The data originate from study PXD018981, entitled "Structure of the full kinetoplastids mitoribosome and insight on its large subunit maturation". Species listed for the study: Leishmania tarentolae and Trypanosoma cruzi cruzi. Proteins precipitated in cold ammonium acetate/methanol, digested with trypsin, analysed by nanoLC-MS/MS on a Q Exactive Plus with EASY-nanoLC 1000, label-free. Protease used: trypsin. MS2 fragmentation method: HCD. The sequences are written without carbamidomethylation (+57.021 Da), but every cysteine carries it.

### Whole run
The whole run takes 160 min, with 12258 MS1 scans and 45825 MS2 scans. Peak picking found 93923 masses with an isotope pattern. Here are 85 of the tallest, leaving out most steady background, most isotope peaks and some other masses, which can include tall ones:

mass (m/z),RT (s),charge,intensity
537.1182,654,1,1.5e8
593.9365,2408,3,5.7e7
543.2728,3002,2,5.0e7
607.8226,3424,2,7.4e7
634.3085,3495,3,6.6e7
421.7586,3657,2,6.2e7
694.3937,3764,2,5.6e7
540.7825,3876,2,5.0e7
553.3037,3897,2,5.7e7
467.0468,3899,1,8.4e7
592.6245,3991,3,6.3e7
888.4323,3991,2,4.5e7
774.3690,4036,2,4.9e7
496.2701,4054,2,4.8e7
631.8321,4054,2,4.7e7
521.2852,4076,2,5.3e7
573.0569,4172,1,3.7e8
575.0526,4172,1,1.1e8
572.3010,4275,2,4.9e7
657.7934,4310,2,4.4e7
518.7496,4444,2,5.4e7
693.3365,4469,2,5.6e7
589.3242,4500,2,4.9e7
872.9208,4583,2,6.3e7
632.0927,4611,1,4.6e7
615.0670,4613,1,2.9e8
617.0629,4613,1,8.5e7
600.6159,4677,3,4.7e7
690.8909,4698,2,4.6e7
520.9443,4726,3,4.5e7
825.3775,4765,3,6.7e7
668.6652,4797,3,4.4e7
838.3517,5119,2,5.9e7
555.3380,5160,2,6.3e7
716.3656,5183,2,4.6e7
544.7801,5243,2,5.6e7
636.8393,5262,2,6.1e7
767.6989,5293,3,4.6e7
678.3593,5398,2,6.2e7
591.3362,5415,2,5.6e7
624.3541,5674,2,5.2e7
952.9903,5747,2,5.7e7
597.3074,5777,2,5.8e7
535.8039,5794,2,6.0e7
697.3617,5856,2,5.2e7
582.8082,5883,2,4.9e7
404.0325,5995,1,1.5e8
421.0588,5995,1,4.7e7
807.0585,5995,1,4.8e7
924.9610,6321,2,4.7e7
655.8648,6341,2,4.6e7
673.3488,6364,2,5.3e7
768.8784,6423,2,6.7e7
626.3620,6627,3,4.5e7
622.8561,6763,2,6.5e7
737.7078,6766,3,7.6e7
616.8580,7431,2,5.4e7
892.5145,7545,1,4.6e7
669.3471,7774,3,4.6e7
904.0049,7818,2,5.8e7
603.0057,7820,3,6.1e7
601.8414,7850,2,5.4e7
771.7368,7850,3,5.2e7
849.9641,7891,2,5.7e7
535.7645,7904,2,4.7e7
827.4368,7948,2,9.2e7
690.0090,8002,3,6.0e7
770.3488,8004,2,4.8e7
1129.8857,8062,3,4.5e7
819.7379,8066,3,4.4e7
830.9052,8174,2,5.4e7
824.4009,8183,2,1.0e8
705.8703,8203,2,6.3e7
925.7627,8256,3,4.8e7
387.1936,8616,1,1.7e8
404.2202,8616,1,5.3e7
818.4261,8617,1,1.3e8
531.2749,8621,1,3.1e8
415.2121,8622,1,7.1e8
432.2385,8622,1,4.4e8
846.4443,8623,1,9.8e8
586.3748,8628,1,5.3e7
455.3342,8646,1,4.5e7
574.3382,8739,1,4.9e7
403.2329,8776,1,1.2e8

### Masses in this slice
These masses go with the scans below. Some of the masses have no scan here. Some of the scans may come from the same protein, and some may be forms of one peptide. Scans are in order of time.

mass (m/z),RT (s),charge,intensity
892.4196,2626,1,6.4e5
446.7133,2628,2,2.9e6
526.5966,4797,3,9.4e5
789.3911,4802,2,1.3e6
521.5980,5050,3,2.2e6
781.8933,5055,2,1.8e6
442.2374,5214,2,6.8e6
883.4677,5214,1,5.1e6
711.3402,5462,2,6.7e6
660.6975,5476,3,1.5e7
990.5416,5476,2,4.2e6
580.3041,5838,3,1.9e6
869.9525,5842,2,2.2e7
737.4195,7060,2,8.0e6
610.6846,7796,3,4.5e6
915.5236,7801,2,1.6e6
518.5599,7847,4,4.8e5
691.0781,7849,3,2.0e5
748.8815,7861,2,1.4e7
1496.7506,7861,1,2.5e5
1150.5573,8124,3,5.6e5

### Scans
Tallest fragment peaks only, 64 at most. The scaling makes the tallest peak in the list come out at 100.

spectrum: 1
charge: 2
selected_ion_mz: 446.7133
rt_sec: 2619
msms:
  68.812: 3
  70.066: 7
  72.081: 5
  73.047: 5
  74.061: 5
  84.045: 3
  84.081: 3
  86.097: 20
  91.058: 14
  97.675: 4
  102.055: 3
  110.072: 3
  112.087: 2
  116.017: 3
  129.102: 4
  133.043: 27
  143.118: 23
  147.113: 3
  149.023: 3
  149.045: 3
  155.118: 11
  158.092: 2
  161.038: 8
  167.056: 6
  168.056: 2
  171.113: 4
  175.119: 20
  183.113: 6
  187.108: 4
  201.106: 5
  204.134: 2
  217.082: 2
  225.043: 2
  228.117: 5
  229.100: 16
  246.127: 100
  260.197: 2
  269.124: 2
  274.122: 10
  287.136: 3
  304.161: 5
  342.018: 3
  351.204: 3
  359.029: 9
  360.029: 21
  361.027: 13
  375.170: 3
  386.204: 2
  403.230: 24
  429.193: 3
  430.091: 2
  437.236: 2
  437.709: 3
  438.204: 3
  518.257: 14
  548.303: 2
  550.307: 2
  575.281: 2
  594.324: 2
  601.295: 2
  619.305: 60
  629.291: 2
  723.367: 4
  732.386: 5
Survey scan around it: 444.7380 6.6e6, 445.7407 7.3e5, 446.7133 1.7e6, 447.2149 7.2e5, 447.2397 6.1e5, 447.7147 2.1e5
Candidate sequences:
  CLTDVER (0.99)
Fragment assignments: imm V at 72.081 | imm T at 74.061 | imm E-H2O at 84.045 | imm L/I at 86.097 | imm E at 102.055 | imm R-NH3 at 112.087 | a1 at 133.043 | y1-NH3 at 158.092 | y1 at 175.119 | TD internal at 217.082 | a2 at 246.127 | b2 at 274.122 | y2-NH3 at 287.136 | y2 at 304.161 | b3 at 375.170 | y3-NH3 at 386.204 | y3 at 403.230 | parent-H2O++ at 437.709 | parent-NH3++ at 438.204 | y4 at 518.257 | y5-H2O at 601.295 | y5 at 619.305 | y6 at 732.386

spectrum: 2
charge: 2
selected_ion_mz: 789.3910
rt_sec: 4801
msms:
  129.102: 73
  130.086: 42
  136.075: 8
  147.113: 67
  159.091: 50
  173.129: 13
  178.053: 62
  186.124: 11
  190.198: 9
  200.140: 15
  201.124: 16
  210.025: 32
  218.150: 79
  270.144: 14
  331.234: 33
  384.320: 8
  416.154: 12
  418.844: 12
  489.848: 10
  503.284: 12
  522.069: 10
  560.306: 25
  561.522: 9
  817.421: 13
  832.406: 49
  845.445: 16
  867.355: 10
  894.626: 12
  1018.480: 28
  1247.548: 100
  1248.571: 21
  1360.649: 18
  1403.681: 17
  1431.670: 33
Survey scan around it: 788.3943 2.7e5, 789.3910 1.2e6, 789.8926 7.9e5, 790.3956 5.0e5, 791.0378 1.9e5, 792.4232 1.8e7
Candidate sequences:
  RLCTETAWGGDLAK (0.99)
Fragment assignments: y1-H2O at 129.102 | y1-NH3 at 130.086 | y1 at 147.113 | imm W at 159.091 | y2-H2O at 200.140 | y2-NH3 at 201.124 | y2 at 218.150 | y3 at 331.234 | WGGD internal at 416.154 | y5 at 503.284 | y6 at 560.306 | y8 at 817.421 | b7 at 832.406 | b8 at 1018.480 | b11 at 1247.548 | a13 at 1403.681 | b13 at 1431.670

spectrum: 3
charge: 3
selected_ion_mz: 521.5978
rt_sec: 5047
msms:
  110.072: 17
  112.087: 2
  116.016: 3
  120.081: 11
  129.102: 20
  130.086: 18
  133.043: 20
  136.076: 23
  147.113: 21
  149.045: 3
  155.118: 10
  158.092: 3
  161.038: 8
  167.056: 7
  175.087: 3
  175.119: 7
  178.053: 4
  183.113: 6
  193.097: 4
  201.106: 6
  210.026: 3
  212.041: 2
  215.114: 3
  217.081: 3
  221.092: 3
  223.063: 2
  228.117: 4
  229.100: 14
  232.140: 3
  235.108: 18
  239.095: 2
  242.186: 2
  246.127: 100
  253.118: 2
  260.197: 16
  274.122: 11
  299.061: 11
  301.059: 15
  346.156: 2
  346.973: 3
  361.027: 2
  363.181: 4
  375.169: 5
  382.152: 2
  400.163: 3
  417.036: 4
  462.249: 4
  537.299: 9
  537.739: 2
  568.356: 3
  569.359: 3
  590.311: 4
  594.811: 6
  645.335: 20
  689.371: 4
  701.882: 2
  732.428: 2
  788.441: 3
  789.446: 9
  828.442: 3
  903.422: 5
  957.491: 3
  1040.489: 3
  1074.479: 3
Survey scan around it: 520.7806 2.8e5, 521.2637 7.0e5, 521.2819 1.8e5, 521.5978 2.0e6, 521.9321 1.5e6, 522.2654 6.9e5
Compared with scan 1, the neutral mass is about 670.36 Da heavier. The peaks in common include scan 1's b2, b3 and y1.
Candidate sequences:
  CLTDVERVQVMGR (0.99)
Fragment assignments: imm R-NH3 at 112.087 | a1 at 133.043 | y1-NH3 at 158.092 | y1 at 175.119 | y2-NH3 at 215.114 | TD internal at 217.081 | y2 at 232.140 | a2 at 246.127 | b2 at 274.122 | y3-NH3 at 346.156 | y3 at 363.181 | b3 at 375.169 | y4 at 462.249 | y9++ at 537.299 | y5 at 590.311 | y10++ at 594.811 | y11++ at 645.335 | y6 at 689.371 | y12++ at 701.882 | y8-NH3 at 957.491

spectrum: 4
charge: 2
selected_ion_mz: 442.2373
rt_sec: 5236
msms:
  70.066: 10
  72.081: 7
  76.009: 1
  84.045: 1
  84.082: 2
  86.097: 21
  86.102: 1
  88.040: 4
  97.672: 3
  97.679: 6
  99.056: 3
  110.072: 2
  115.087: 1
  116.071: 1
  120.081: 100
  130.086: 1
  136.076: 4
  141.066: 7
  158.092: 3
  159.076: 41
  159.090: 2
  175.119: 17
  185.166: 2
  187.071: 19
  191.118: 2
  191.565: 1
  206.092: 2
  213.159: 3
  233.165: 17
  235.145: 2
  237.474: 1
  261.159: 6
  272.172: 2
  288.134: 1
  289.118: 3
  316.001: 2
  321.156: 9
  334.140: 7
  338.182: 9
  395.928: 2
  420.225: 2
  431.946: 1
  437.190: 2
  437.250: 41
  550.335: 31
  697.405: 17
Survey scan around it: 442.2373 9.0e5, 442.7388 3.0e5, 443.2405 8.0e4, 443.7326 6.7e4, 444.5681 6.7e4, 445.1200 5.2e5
Candidate sequences:
  DAFIVYR (0.99)
Fragment assignments: imm V at 72.081 | imm L/I at 86.097 | a1 at 88.040 | imm F at 120.081 | imm Y at 136.076 | y1-NH3 at 158.092 | a2 at 159.076 | y1 at 175.119 | IV-CO internal at 185.166 | b2 at 187.071 | IV internal at 213.159 | FI-CO internal at 233.165 | FI internal at 261.159 | y2-NH3 at 321.156 | b3 at 334.140 | y2 at 338.182 | y3-NH3 at 420.225 | y3 at 437.250 | y4 at 550.335 | y5 at 697.405

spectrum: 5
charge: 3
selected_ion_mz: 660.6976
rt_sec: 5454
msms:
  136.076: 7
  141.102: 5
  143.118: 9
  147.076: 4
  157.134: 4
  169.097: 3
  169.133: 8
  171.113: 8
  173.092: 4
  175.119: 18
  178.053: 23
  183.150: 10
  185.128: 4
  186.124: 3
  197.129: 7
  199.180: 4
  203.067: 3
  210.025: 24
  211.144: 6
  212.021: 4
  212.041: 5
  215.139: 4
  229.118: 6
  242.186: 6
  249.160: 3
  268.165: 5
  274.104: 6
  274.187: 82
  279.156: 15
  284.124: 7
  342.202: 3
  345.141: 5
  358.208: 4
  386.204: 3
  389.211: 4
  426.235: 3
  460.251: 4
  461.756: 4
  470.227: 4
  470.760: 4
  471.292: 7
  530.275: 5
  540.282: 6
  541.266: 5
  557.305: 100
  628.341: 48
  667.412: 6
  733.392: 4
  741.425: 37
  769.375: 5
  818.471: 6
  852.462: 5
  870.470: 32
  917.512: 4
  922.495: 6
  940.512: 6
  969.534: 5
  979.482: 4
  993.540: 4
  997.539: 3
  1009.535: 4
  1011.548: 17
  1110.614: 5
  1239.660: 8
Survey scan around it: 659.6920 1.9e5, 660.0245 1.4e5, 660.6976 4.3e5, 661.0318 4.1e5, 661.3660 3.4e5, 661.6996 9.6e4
Candidate sequences:
  LKAGTPVASDAVELAPADVR (0.99)
Fragment assignments: AP-CO internal at 141.102 | VA-CO internal at 143.118 | LA-CO internal at 157.134 | AP internal at 169.097 | PV-CO internal at 169.133 | VA internal at 171.113 | y1 at 175.119 | LA internal at 185.128 | PV internal at 197.129 | SD internal at 203.067 | VE internal at 229.118 | b2 at 242.186 | PVA internal at 268.165 | ASD internal at 274.104 | y2 at 274.187 | y5++ at 279.156 | PAD internal at 284.124 | VEL internal at 342.202 | ASDA internal at 345.141 | KAGT internal at 358.208 | y3 at 389.211 | y4 at 460.251 | b10-H2O++ at 461.756 | PVASD internal at 470.227 | b10++ at 470.760 | b5 at 471.292 | y5-NH3 at 540.282 | PVASDA internal at 541.266 | y5 at 557.305 | y6 at 628.341 | b7 at 667.412 | y7 at 741.425 | y8-H2O at 852.462 | y8 at 870.470 | b10-H2O at 922.495 | b10 at 940.512 | y9 at 969.534 | b11-H2O at 993.540 | b11 at 1011.548 | b12 at 1110.614 | b13 at 1239.660

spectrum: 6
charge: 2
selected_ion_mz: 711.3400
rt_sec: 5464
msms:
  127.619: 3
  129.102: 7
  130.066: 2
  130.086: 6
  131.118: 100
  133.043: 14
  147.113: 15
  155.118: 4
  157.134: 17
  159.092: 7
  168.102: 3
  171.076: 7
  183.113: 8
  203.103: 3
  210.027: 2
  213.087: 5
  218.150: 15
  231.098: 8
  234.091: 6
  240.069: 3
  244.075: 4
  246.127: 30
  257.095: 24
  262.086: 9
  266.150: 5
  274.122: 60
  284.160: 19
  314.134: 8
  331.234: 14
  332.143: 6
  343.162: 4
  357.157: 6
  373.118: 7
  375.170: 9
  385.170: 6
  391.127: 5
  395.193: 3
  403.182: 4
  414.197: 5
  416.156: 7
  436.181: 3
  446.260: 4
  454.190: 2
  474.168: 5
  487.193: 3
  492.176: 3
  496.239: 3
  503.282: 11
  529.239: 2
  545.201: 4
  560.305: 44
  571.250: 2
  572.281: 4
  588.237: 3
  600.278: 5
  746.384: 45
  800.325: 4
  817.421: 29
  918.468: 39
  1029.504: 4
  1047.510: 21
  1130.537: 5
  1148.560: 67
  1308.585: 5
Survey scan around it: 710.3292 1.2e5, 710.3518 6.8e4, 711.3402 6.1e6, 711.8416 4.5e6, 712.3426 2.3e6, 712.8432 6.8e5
Compared with scan 2, the neutral mass is about 156.10 Da lighter. Shared peaks include that scan's y1, y2, y3, y5, y6 and y8.
Candidate sequences:
  LCTETAWGGDLAK (0.99)
Fragment assignments: y1-H2O at 129.102 | y1-NH3 at 130.086 | imm C(cam) at 133.043 | y1 at 147.113 | imm W at 159.092 | TE-CO internal at 203.103 | TE-H2O internal at 213.087 | y2 at 218.150 | TE internal at 231.098 | CT-CO internal at 234.091 | CT-H2O internal at 244.075 | a2 at 246.127 | CT internal at 262.086 | b2 at 274.122 | TET-H2O internal at 314.134 | y3 at 331.234 | TET internal at 332.143 | GGDL internal at 343.162 | b3-H2O at 357.157 | CTE-H2O internal at 373.118 | b3 at 375.170 | CTE internal at 391.127 | TETA internal at 403.182 | WGGD internal at 416.156 | y4 at 446.260 | CTET internal at 492.176 | y5 at 503.282 | y6 at 560.305 | y7 at 746.384 | y8 at 817.421 | y9 at 918.468 | y10-H2O at 1029.504 | y10 at 1047.510 | y11 at 1148.560 | y12 at 1308.585

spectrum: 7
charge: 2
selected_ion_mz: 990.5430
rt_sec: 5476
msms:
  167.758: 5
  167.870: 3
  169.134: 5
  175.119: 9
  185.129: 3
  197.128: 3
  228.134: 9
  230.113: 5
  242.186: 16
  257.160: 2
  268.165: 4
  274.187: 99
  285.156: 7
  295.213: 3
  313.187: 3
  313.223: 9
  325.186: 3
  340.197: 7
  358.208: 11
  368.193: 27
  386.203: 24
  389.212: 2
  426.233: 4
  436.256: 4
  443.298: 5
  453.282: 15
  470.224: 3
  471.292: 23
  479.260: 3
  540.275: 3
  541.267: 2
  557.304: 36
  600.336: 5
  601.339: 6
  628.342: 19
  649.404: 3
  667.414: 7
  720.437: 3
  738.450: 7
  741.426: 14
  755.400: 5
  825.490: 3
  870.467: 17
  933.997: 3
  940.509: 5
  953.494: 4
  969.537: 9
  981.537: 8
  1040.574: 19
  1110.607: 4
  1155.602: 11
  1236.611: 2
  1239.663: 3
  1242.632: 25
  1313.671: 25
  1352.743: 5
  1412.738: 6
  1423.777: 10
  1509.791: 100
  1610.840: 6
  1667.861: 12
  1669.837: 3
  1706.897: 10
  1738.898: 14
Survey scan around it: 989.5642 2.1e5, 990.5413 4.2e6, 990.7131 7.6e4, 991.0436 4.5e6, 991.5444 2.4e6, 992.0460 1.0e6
The same neutral mass as scan 5, at another charge and at about the same time. The peaks in common include scan 5's y1, y2, y3, y5, y6, y7, y8 and y9.
Candidate sequences:
  LKAGTPVASDAVELAPADVR (0.99)
Fragment assignments: PV-CO internal at 169.134 | y1 at 175.119 | LA internal at 185.129 | PV internal at 197.128 | AGT internal at 230.113 | b2 at 242.186 | y2-NH3 at 257.160 | PVA internal at 268.165 | y2 at 274.187 | b3-H2O at 295.213 | b3 at 313.223 | KAGT internal at 358.208 | y3 at 389.212 | a5 at 443.298 | b5-H2O at 453.282 | PVASD internal at 470.224 | b5 at 471.292 | y5-NH3 at 540.275 | y5 at 557.304 | y6 at 628.342 | b7-H2O at 649.404 | b7 at 667.414 | b8-H2O at 720.437 | b8 at 738.450 | y7 at 741.426 | y15++ at 755.400 | b9 at 825.490 | y8 at 870.467 | y19++ at 933.997 | b10 at 940.509 | y9 at 969.537 | parent-H2O++ at 981.537 | y10 at 1040.574 | b12 at 1110.607 | y11 at 1155.602 | b13 at 1239.663 | y12 at 1242.632 | y13 at 1313.671 | b14 at 1352.743 | y14 at 1412.738 | b15 at 1423.777 | y15 at 1509.791 | y16 at 1610.840 | y17 at 1667.861 | b18 at 1706.897 | y18 at 1738.898

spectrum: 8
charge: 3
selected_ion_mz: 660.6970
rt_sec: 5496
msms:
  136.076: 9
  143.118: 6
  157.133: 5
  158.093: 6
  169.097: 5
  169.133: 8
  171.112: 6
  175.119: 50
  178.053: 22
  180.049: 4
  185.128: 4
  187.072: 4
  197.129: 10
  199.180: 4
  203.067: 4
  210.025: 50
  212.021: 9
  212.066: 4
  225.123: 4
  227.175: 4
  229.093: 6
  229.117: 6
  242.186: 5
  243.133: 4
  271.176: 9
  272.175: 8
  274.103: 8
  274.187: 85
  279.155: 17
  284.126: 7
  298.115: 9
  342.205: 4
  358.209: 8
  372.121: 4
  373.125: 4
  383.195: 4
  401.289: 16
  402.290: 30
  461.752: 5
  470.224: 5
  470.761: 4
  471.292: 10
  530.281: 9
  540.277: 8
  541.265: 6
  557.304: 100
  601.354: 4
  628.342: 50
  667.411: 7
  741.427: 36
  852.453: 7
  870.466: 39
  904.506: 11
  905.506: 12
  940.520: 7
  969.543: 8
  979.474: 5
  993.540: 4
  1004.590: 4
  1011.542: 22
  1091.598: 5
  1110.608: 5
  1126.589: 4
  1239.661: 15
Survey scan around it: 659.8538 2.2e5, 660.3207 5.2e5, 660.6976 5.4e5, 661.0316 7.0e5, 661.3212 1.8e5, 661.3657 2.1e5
Same precursor as scan 5. The peaks in common include that scan's y1, y2, y5, y5++, y6, y7, y8 and y9.
Candidate sequences:
  LKAGTPVASDAVELAPADVR (0.99)
Fragment assignments: VA-CO internal at 143.118 | LA-CO internal at 157.133 | y1-NH3 at 158.093 | AP internal at 169.097 | PV-CO internal at 169.133 | VA internal at 171.112 | y1 at 175.119 | LA internal at 185.128 | DA internal at 187.072 | PV internal at 197.129 | SD internal at 203.067 | EL-H2O internal at 225.123 | VE internal at 229.117 | b2 at 242.186 | EL internal at 243.133 | ASD internal at 274.103 | y2 at 274.187 | y5++ at 279.155 | PAD internal at 284.126 | VEL internal at 342.205 | KAGT internal at 358.209 | PADV internal at 383.195 | b10-H2O++ at 461.752 | PVASD internal at 470.224 | b10++ at 470.761 | b5 at 471.292 | y5-NH3 at 540.277 | PVASDA internal at 541.265 | y5 at 557.304 | y6 at 628.342 | b7 at 667.411 | y7 at 741.427 | y8-H2O at 852.453 | y8 at 870.466 | b10 at 940.520 | y9 at 969.543 | b11-H2O at 993.540 | b11 at 1011.542 | b12 at 1110.608 | b13 at 1239.661

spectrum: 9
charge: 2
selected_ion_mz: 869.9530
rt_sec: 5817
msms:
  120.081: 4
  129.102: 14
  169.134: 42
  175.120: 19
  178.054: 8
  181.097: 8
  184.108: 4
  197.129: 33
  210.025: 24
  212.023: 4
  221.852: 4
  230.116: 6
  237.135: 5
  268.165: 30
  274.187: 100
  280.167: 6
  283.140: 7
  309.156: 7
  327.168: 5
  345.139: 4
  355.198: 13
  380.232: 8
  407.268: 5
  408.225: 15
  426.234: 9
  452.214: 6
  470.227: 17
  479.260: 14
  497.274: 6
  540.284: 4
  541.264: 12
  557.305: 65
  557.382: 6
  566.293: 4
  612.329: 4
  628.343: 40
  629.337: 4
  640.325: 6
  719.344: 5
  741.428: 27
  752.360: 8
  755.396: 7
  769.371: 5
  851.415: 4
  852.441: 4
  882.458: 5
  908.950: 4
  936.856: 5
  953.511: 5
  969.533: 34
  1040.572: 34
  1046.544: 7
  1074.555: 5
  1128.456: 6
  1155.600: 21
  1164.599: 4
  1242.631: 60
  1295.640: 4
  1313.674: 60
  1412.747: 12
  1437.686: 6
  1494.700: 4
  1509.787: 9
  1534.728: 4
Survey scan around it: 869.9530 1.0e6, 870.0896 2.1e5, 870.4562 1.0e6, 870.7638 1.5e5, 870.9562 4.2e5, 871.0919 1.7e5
Compared with scan 8, the neutral mass is about 241.18 Da lighter. Recurring here: scan 8's y1, y2, y5, y6, y7 and y9. Moved by the same mass: that scan's b5 to 230.116 (b3 here), b7 to 426.234 (b5 here).
Candidate sequences:
  AGTPVASDAVELAPADVR (0.99)
Fragment assignments: PV-CO internal at 169.134 | y1 at 175.120 | PV internal at 197.129 | b3 at 230.116 | PVA internal at 268.165 | y2 at 274.187 | b4-H2O at 309.156 | b4 at 327.168 | ASDA internal at 345.139 | GTPV internal at 355.198 | b5-H2O at 408.225 | b5 at 426.234 | PVASD internal at 470.227 | b6-H2O at 479.260 | b6 at 497.274 | y5-NH3 at 540.284 | PVASDA internal at 541.264 | y5 at 557.305 | b7-H2O at 566.293 | y6 at 628.343 | y7 at 741.428 | b9-H2O at 752.360 | y15++ at 755.396 | b10-H2O at 851.415 | y9 at 969.533 | y10 at 1040.572 | y11 at 1155.600 | b13-H2O at 1164.599 | y12 at 1242.631 | y13-H2O at 1295.640 | y13 at 1313.674 | y14 at 1412.747 | y15 at 1509.787

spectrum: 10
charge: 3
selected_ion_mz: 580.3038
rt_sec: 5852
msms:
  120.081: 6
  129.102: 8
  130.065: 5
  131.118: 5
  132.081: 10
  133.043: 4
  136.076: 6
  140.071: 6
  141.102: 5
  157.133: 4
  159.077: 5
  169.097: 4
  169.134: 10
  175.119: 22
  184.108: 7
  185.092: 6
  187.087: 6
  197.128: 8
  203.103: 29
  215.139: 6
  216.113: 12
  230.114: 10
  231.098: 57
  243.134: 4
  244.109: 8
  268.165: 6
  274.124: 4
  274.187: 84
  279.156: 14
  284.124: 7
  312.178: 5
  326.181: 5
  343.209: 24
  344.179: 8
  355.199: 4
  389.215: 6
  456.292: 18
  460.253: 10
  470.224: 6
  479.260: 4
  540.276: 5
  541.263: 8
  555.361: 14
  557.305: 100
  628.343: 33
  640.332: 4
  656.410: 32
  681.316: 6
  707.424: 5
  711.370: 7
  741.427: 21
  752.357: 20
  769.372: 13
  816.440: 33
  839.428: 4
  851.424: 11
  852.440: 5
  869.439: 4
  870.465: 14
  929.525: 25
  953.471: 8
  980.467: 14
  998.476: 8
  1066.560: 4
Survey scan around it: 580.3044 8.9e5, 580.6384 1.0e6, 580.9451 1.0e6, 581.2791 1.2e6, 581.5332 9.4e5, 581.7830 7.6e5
The same neutral mass as scan 9, at another charge. Recurring here: scan 9's b3, y1, y2, y5, y6 and y7.
Candidate sequences:
  AGTPVASDAVELAPADVR (0.99)
Fragment assignments: AP-CO internal at 141.102 | GT internal at 159.077 | AP internal at 169.097 | PV-CO internal at 169.134 | y1 at 175.119 | PV internal at 197.128 | EL-CO internal at 215.139 | b3 at 230.114 | EL internal at 243.134 | PVA internal at 268.165 | y2 at 274.187 | y5++ at 279.156 | PAD internal at 284.124 | GTPV internal at 355.199 | y3 at 389.215 | y4 at 460.253 | PVASD internal at 470.224 | b6-H2O at 479.260 | y5-NH3 at 540.276 | PVASDA internal at 541.263 | y5 at 557.305 | y6 at 628.343 | b8-H2O at 681.316 | y7 at 741.427 | b9-H2O at 752.357 | b10-H2O at 851.424 | b10 at 869.439 | y8 at 870.465 | b11-H2O at 980.467 | b11 at 998.476
Apparently also in the isolation window: GWGTDSALNQGGWVHR (3+), giving b2 at 244.109 | y2 at 312.178 | y6 at 711.370 | y7 at 839.428 | y8 at 953.471 | y9 at 1066.560

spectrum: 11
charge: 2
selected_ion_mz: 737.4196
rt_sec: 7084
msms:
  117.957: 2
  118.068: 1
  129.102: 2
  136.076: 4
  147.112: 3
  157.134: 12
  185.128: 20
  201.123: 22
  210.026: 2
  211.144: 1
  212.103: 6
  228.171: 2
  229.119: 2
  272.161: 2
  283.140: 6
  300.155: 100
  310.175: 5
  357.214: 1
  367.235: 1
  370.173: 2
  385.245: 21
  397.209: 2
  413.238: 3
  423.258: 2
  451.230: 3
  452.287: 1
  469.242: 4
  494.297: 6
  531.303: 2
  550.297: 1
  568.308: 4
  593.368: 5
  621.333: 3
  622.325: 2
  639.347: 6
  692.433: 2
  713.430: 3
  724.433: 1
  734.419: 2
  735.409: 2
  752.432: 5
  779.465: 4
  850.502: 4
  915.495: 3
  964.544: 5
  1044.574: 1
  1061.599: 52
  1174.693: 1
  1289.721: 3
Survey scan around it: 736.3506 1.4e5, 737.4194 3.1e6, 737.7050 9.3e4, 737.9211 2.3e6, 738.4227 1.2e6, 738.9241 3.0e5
Candidate sequences:
  LADIPNASVVALYK (0.99)
Fragment assignments: y1-H2O at 129.102 | imm Y at 136.076 | y1 at 147.112 | a2 at 157.134 | b2 at 185.128 | DI-CO internal at 201.123 | IP internal at 211.144 | PN internal at 212.103 | DI internal at 229.119 | a3 at 272.161 | PNA internal at 283.140 | b3 at 300.155 | y2 at 310.175 | ASVV internal at 357.214 | PNAS internal at 370.173 | a4 at 385.245 | ADIP internal at 397.209 | b4 at 413.238 | y3 at 423.258 | PNASV internal at 469.242 | y4 at 494.297 | y10++ at 531.303 | PNASVV internal at 568.308 | y5 at 593.368 | y6 at 692.433 | y7 at 779.465 | y8 at 850.502 | y9 at 964.544 | y10-NH3 at 1044.574 | y10 at 1061.599

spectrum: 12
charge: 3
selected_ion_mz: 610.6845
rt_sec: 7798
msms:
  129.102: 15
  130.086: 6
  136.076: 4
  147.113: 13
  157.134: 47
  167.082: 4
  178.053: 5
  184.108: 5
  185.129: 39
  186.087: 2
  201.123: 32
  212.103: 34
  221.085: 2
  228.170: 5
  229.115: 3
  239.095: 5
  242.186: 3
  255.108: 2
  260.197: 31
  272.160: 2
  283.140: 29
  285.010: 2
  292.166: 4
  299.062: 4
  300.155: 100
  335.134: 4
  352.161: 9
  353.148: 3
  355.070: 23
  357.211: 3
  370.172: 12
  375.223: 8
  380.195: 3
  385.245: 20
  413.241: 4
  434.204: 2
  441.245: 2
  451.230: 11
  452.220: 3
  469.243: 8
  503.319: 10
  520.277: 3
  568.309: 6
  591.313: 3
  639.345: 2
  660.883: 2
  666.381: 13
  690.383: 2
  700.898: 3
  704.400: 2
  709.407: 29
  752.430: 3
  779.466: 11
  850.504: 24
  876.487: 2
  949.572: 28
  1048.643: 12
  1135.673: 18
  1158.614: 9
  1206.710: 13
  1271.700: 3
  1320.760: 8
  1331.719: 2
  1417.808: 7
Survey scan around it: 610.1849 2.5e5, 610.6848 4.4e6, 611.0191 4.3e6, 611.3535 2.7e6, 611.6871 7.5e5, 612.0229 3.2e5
Relative to scan 11, the neutral mass is about 356.21 Da heavier. Shared peaks include that scan's b2, b3, b4 and y1. Shifted by that mass: scan 11's y2 to 666.381 (y5 here), y3 to 779.466 (y6 here), y4 to 850.504 (y7 here), y5 to 949.572 (y8 here), y6 to 1048.643 (y9 here).
Candidate sequences:
  LADIPNASVVALYKDLK (0.99)
Fragment assignments: y1-H2O at 129.102 | y1-NH3 at 130.086 | imm Y at 136.076 | y1 at 147.113 | a2 at 157.134 | PN-CO internal at 184.108 | b2 at 185.129 | NA internal at 186.087 | PN internal at 212.103 | y2-H2O at 242.186 | y2 at 260.197 | a3 at 272.160 | PNA internal at 283.140 | YK internal at 292.166 | b3 at 300.155 | y3-H2O at 357.211 | PNAS internal at 370.172 | y3 at 375.223 | a4 at 385.245 | b4 at 413.241 | PNASV internal at 469.243 | y4 at 503.319 | LYKD internal at 520.277 | PNASVV internal at 568.309 | y12++ at 660.883 | y5 at 666.381 | y13-NH3++ at 700.898 | y13++ at 709.407 | y6 at 779.466 | y7 at 850.504 | y8 at 949.572 | y9 at 1048.643 | y10 at 1135.673 | y11 at 1206.710 | y12 at 1320.760 | y13 at 1417.808

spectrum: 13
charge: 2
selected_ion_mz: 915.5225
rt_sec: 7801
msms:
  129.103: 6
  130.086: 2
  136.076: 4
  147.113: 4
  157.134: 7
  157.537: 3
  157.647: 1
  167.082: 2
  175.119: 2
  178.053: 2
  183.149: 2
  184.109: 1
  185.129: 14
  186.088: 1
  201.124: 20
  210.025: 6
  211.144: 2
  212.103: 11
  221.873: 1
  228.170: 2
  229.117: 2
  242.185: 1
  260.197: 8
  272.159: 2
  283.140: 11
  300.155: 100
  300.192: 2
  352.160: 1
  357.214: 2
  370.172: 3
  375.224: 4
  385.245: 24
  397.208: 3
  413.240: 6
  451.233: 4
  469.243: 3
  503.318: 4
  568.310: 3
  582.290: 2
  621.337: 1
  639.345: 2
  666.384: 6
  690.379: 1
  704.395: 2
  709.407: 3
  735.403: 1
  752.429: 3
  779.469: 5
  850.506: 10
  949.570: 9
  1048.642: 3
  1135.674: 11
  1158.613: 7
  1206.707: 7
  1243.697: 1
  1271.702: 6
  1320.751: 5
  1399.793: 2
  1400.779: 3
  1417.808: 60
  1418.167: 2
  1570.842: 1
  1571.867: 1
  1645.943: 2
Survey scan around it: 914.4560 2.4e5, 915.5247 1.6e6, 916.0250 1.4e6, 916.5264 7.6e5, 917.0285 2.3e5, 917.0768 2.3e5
The same neutral mass as scan 12, in a different charge state and at about the same time. The peaks in common include scan 12's y7, y8, y9, y10, y11, y12, y13 and y13++.
Candidate sequences:
  LADIPNASVVALYKDLK (0.99)
Fragment assignments: y1-H2O at 129.103 | y1-NH3 at 130.086 | imm Y at 136.076 | y1 at 147.113 | a2 at 157.134 | IP-CO internal at 183.149 | PN-CO internal at 184.109 | b2 at 185.129 | NA internal at 186.088 | DI-CO internal at 201.124 | IP internal at 211.144 | PN internal at 212.103 | DI internal at 229.117 | y2-H2O at 242.185 | y2 at 260.197 | a3 at 272.159 | PNA internal at 283.140 | b3 at 300.155 | y3-H2O at 357.214 | PNAS internal at 370.172 | y3 at 375.224 | a4 at 385.245 | ADIP internal at 397.208 | b4 at 413.240 | PNASV internal at 469.243 | y4 at 503.318 | PNASVV internal at 568.310 | y5 at 666.384 | y13++ at 709.407 | y6 at 779.469 | y7 at 850.506 | y8 at 949.570 | y9 at 1048.642 | y10 at 1135.674 | y11 at 1206.707 | y12 at 1320.751 | y13-H2O at 1399.793 | y13-NH3 at 1400.779 | y13 at 1417.808 | b15 at 1570.842

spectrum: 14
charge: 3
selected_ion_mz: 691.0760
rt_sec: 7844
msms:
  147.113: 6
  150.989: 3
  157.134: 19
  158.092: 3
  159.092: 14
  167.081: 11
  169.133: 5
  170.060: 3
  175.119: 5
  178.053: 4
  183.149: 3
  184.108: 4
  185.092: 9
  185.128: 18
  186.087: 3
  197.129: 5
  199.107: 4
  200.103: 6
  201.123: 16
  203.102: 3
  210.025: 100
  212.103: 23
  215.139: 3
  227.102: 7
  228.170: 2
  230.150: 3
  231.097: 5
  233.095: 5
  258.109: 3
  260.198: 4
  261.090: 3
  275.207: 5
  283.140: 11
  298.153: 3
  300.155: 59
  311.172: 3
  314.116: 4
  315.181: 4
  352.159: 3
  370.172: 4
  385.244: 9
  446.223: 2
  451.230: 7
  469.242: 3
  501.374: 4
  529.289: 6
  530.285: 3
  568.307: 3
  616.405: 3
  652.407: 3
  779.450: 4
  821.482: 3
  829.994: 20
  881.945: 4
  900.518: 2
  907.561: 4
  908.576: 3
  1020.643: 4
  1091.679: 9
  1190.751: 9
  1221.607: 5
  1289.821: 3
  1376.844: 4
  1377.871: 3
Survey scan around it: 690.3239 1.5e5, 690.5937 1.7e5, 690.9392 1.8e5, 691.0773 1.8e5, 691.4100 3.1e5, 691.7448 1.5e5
Compared with scan 12, the neutral mass is about 241.17 Da heavier. The peaks in common include scan 12's b2, b3, y1 and y2. Shifted by that mass: scan 12's y3 to 616.405 (y5 here), y5 to 907.561 (y7 here), y6 to 1020.643 (y8 here), y7 to 1091.679 (y9 here), y8 to 1190.751 (y10 here).
Candidate sequences:
  LADIPNASVVALYKDLKLK (0.99)
Fragment assignments: y1 at 147.113 | a2 at 157.134 | b2 at 185.128 | y2 at 260.198 | PNA internal at 283.140 | b3 at 300.155 | PNAS internal at 370.172 | PNASV internal at 469.242 | y4 at 501.374 | PNASVV internal at 568.307 | y5 at 616.405 | y15-NH3++ at 821.482 | y15++ at 829.994 | y7 at 907.561 | y8 at 1020.643 | y9 at 1091.679 | y10 at 1190.751 | y11 at 1289.821 | y12 at 1376.844

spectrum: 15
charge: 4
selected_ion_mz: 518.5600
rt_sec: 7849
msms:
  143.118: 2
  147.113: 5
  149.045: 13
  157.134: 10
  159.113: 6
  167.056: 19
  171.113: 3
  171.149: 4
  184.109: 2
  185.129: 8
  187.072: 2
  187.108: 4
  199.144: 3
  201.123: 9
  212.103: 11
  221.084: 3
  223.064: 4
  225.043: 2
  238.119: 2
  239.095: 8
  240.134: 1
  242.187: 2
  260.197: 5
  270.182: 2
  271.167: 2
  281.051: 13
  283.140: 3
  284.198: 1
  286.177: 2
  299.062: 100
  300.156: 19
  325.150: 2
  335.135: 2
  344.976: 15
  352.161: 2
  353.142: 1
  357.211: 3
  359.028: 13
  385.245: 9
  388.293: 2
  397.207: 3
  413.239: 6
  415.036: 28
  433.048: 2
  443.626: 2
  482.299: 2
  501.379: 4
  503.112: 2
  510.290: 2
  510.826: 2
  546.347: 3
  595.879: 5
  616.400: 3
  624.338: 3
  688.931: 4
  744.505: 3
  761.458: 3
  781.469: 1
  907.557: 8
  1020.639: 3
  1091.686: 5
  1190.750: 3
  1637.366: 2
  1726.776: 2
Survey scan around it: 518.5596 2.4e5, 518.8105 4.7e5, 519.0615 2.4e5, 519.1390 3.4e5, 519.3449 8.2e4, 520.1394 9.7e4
Same neutral mass as scan 14, in a different charge state and at about the same time. Recurring here: that scan's y1, y2, y4, y5, y7, y8, y9 and y10.
Candidate sequences:
  LADIPNASVVALYKDLKLK (0.99)
Fragment assignments: y1 at 147.113 | a2 at 157.134 | b2 at 185.129 | y2-H2O at 242.187 | y2 at 260.197 | VVA internal at 270.182 | PNA internal at 283.140 | VAL internal at 284.198 | SVV internal at 286.177 | b3 at 300.156 | KDL internal at 357.211 | a4 at 385.245 | y3 at 388.293 | ADIP internal at 397.207 | b4 at 413.239 | a5 at 482.299 | y4 at 501.379 | b5 at 510.290 | y8++ at 510.826 | y9++ at 546.347 | y10++ at 595.879 | y5 at 616.400 | b6 at 624.338 | y12++ at 688.931 | y6 at 744.505 | y14++ at 781.469 | y7 at 907.557 | y8 at 1020.639 | y9 at 1091.686 | y10 at 1190.750

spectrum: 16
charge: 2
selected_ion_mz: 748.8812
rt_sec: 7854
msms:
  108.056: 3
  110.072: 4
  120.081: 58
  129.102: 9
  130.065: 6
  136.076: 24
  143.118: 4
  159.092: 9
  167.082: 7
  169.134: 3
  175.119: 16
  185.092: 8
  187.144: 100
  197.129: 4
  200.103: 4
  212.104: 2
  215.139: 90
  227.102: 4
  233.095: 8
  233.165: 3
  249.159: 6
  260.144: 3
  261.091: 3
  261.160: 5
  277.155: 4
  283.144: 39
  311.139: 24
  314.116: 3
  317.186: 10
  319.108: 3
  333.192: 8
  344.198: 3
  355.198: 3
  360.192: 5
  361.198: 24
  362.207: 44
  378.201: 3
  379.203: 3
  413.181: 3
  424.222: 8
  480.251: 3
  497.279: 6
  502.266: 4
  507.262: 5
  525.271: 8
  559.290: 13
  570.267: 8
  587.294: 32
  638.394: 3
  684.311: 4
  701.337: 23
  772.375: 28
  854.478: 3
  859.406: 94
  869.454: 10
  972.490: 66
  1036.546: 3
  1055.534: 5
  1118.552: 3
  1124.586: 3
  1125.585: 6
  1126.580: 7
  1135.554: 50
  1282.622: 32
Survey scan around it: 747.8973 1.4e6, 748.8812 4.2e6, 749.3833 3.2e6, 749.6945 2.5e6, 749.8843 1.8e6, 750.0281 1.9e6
Candidate sequences:
  TLFYLSANPEWR (0.99)
Fragment assignments: imm F at 120.081 | imm Y at 136.076 | imm W at 159.092 | y1 at 175.119 | a2 at 187.144 | b2-H2O at 197.129 | NP internal at 212.104 | b2 at 215.139 | PE internal at 227.102 | LF-CO internal at 233.165 | YL-CO internal at 249.159 | LF internal at 261.160 | YL internal at 277.155 | FY-CO internal at 283.144 | FY internal at 311.139 | b3-H2O at 344.198 | y2 at 361.198 | b3 at 362.207 | PEW internal at 413.181 | LFY internal at 424.222 | a4 at 497.279 | b4-H2O at 507.262 | b4 at 525.271 | y4-NH3 at 570.267 | y4 at 587.294 | y5-NH3 at 684.311 | y5 at 701.337 | y6 at 772.375 | y7 at 859.406 | y8 at 972.490 | b10-H2O at 1118.552 | y9 at 1135.554 | y10 at 1282.622

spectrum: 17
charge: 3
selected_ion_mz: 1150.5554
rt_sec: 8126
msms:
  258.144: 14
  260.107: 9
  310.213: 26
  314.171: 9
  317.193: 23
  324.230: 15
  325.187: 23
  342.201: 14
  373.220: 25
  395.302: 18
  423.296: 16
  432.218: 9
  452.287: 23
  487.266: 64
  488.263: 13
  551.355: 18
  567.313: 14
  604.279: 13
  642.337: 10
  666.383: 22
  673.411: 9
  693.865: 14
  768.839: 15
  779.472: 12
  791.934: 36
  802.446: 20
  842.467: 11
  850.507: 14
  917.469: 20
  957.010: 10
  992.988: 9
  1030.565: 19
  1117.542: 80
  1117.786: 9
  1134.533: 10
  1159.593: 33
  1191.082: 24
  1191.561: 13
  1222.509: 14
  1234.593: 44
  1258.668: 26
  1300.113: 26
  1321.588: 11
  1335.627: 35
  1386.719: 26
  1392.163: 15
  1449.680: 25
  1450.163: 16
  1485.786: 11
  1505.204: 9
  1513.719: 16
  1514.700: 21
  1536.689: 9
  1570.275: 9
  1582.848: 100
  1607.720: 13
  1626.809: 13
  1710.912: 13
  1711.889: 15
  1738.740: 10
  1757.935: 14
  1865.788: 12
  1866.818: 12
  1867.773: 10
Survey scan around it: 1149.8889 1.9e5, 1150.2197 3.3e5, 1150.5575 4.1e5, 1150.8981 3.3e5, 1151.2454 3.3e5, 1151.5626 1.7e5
Candidate sequences:
  AMSEGKTSWEDVVDAMQPVQVELDEKIDAAR with an M+2 precursor (0.99)
Fragment assignments: DVV internal at 314.171 | y3 at 317.193 | QPV internal at 325.187 | VEL internal at 342.201 | y4 at 432.218 | b6 at 604.279 | PVQVEL internal at 666.383 | y6 at 673.411 | y12++ at 693.865 | y14++ at 791.934 | y7 at 802.446 | y8 at 917.469 | y17++ at 957.010 | y9 at 1030.565 | y10 at 1159.593 | b11 at 1222.509 | y11 at 1258.668 | b12 at 1321.588 | y12 at 1386.719 | y13 at 1485.786 | y14 at 1582.848 | y15 at 1710.912 | b17 at 1865.788

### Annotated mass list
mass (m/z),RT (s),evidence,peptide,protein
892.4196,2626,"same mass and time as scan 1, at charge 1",CLTDVER,Uncharacterized protein (A0A640KFB9)
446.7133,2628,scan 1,CLTDVER,Uncharacterized protein (A0A640KFB9)
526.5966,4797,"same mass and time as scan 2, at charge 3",RLCTETAWGGDLAK,Uncharacterized protein (A0A640KFB9)
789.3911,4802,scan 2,RLCTETAWGGDLAK,Uncharacterized protein (A0A640KFB9)
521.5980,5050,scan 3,CLTDVERVQVMGR,Uncharacterized protein (A0A640KFB9)
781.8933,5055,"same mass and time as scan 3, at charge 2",CLTDVERVQVMGR,Uncharacterized protein (A0A640KFB9)
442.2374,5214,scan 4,DAFIVYR,Uncharacterized protein (A0A640KFB9)
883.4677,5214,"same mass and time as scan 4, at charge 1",DAFIVYR,Uncharacterized protein (A0A640KFB9)
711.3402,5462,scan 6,LCTETAWGGDLAK,Uncharacterized protein (A0A640KFB9)
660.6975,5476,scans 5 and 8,LKAGTPVASDAVELAPADVR,Uncharacterized protein (A0A640KFB9)
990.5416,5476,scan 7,LKAGTPVASDAVELAPADVR,Uncharacterized protein (A0A640KFB9)
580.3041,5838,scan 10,AGTPVASDAVELAPADVR,Uncharacterized protein (A0A640KFB9)
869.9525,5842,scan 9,AGTPVASDAVELAPADVR,Uncharacterized protein (A0A640KFB9)
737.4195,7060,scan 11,LADIPNASVVALYK,Uncharacterized protein (A0A640KFB9)
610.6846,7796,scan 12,LADIPNASVVALYKDLK,Uncharacterized protein (A0A640KFB9)
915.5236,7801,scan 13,LADIPNASVVALYKDLK,Uncharacterized protein (A0A640KFB9)
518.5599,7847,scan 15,LADIPNASVVALYKDLKLK,Uncharacterized protein (A0A640KFB9)
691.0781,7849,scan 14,LADIPNASVVALYKDLKLK,Uncharacterized protein (A0A640KFB9)
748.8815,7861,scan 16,TLFYLSANPEWR,Uncharacterized protein (A0A640KFB9)
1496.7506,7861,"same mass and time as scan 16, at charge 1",TLFYLSANPEWR,Uncharacterized protein (A0A640KFB9)
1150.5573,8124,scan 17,AMSEGKTSWEDVVDAMQPVQVELDEKIDAAR with an M+2 precursor,Uncharacterized protein (A0A640KFB9)

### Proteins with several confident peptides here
- Scans 1, 2, 3, 4, 5, 6, 7, 8, 9, 10, 11, 12, 13, 14, 15, 16 and 17: 12 peptides of Uncharacterized protein (LtaPh_2117000, A0A640KFB9). These scans cover residues 276-355 and 401-434 of its 544 residues.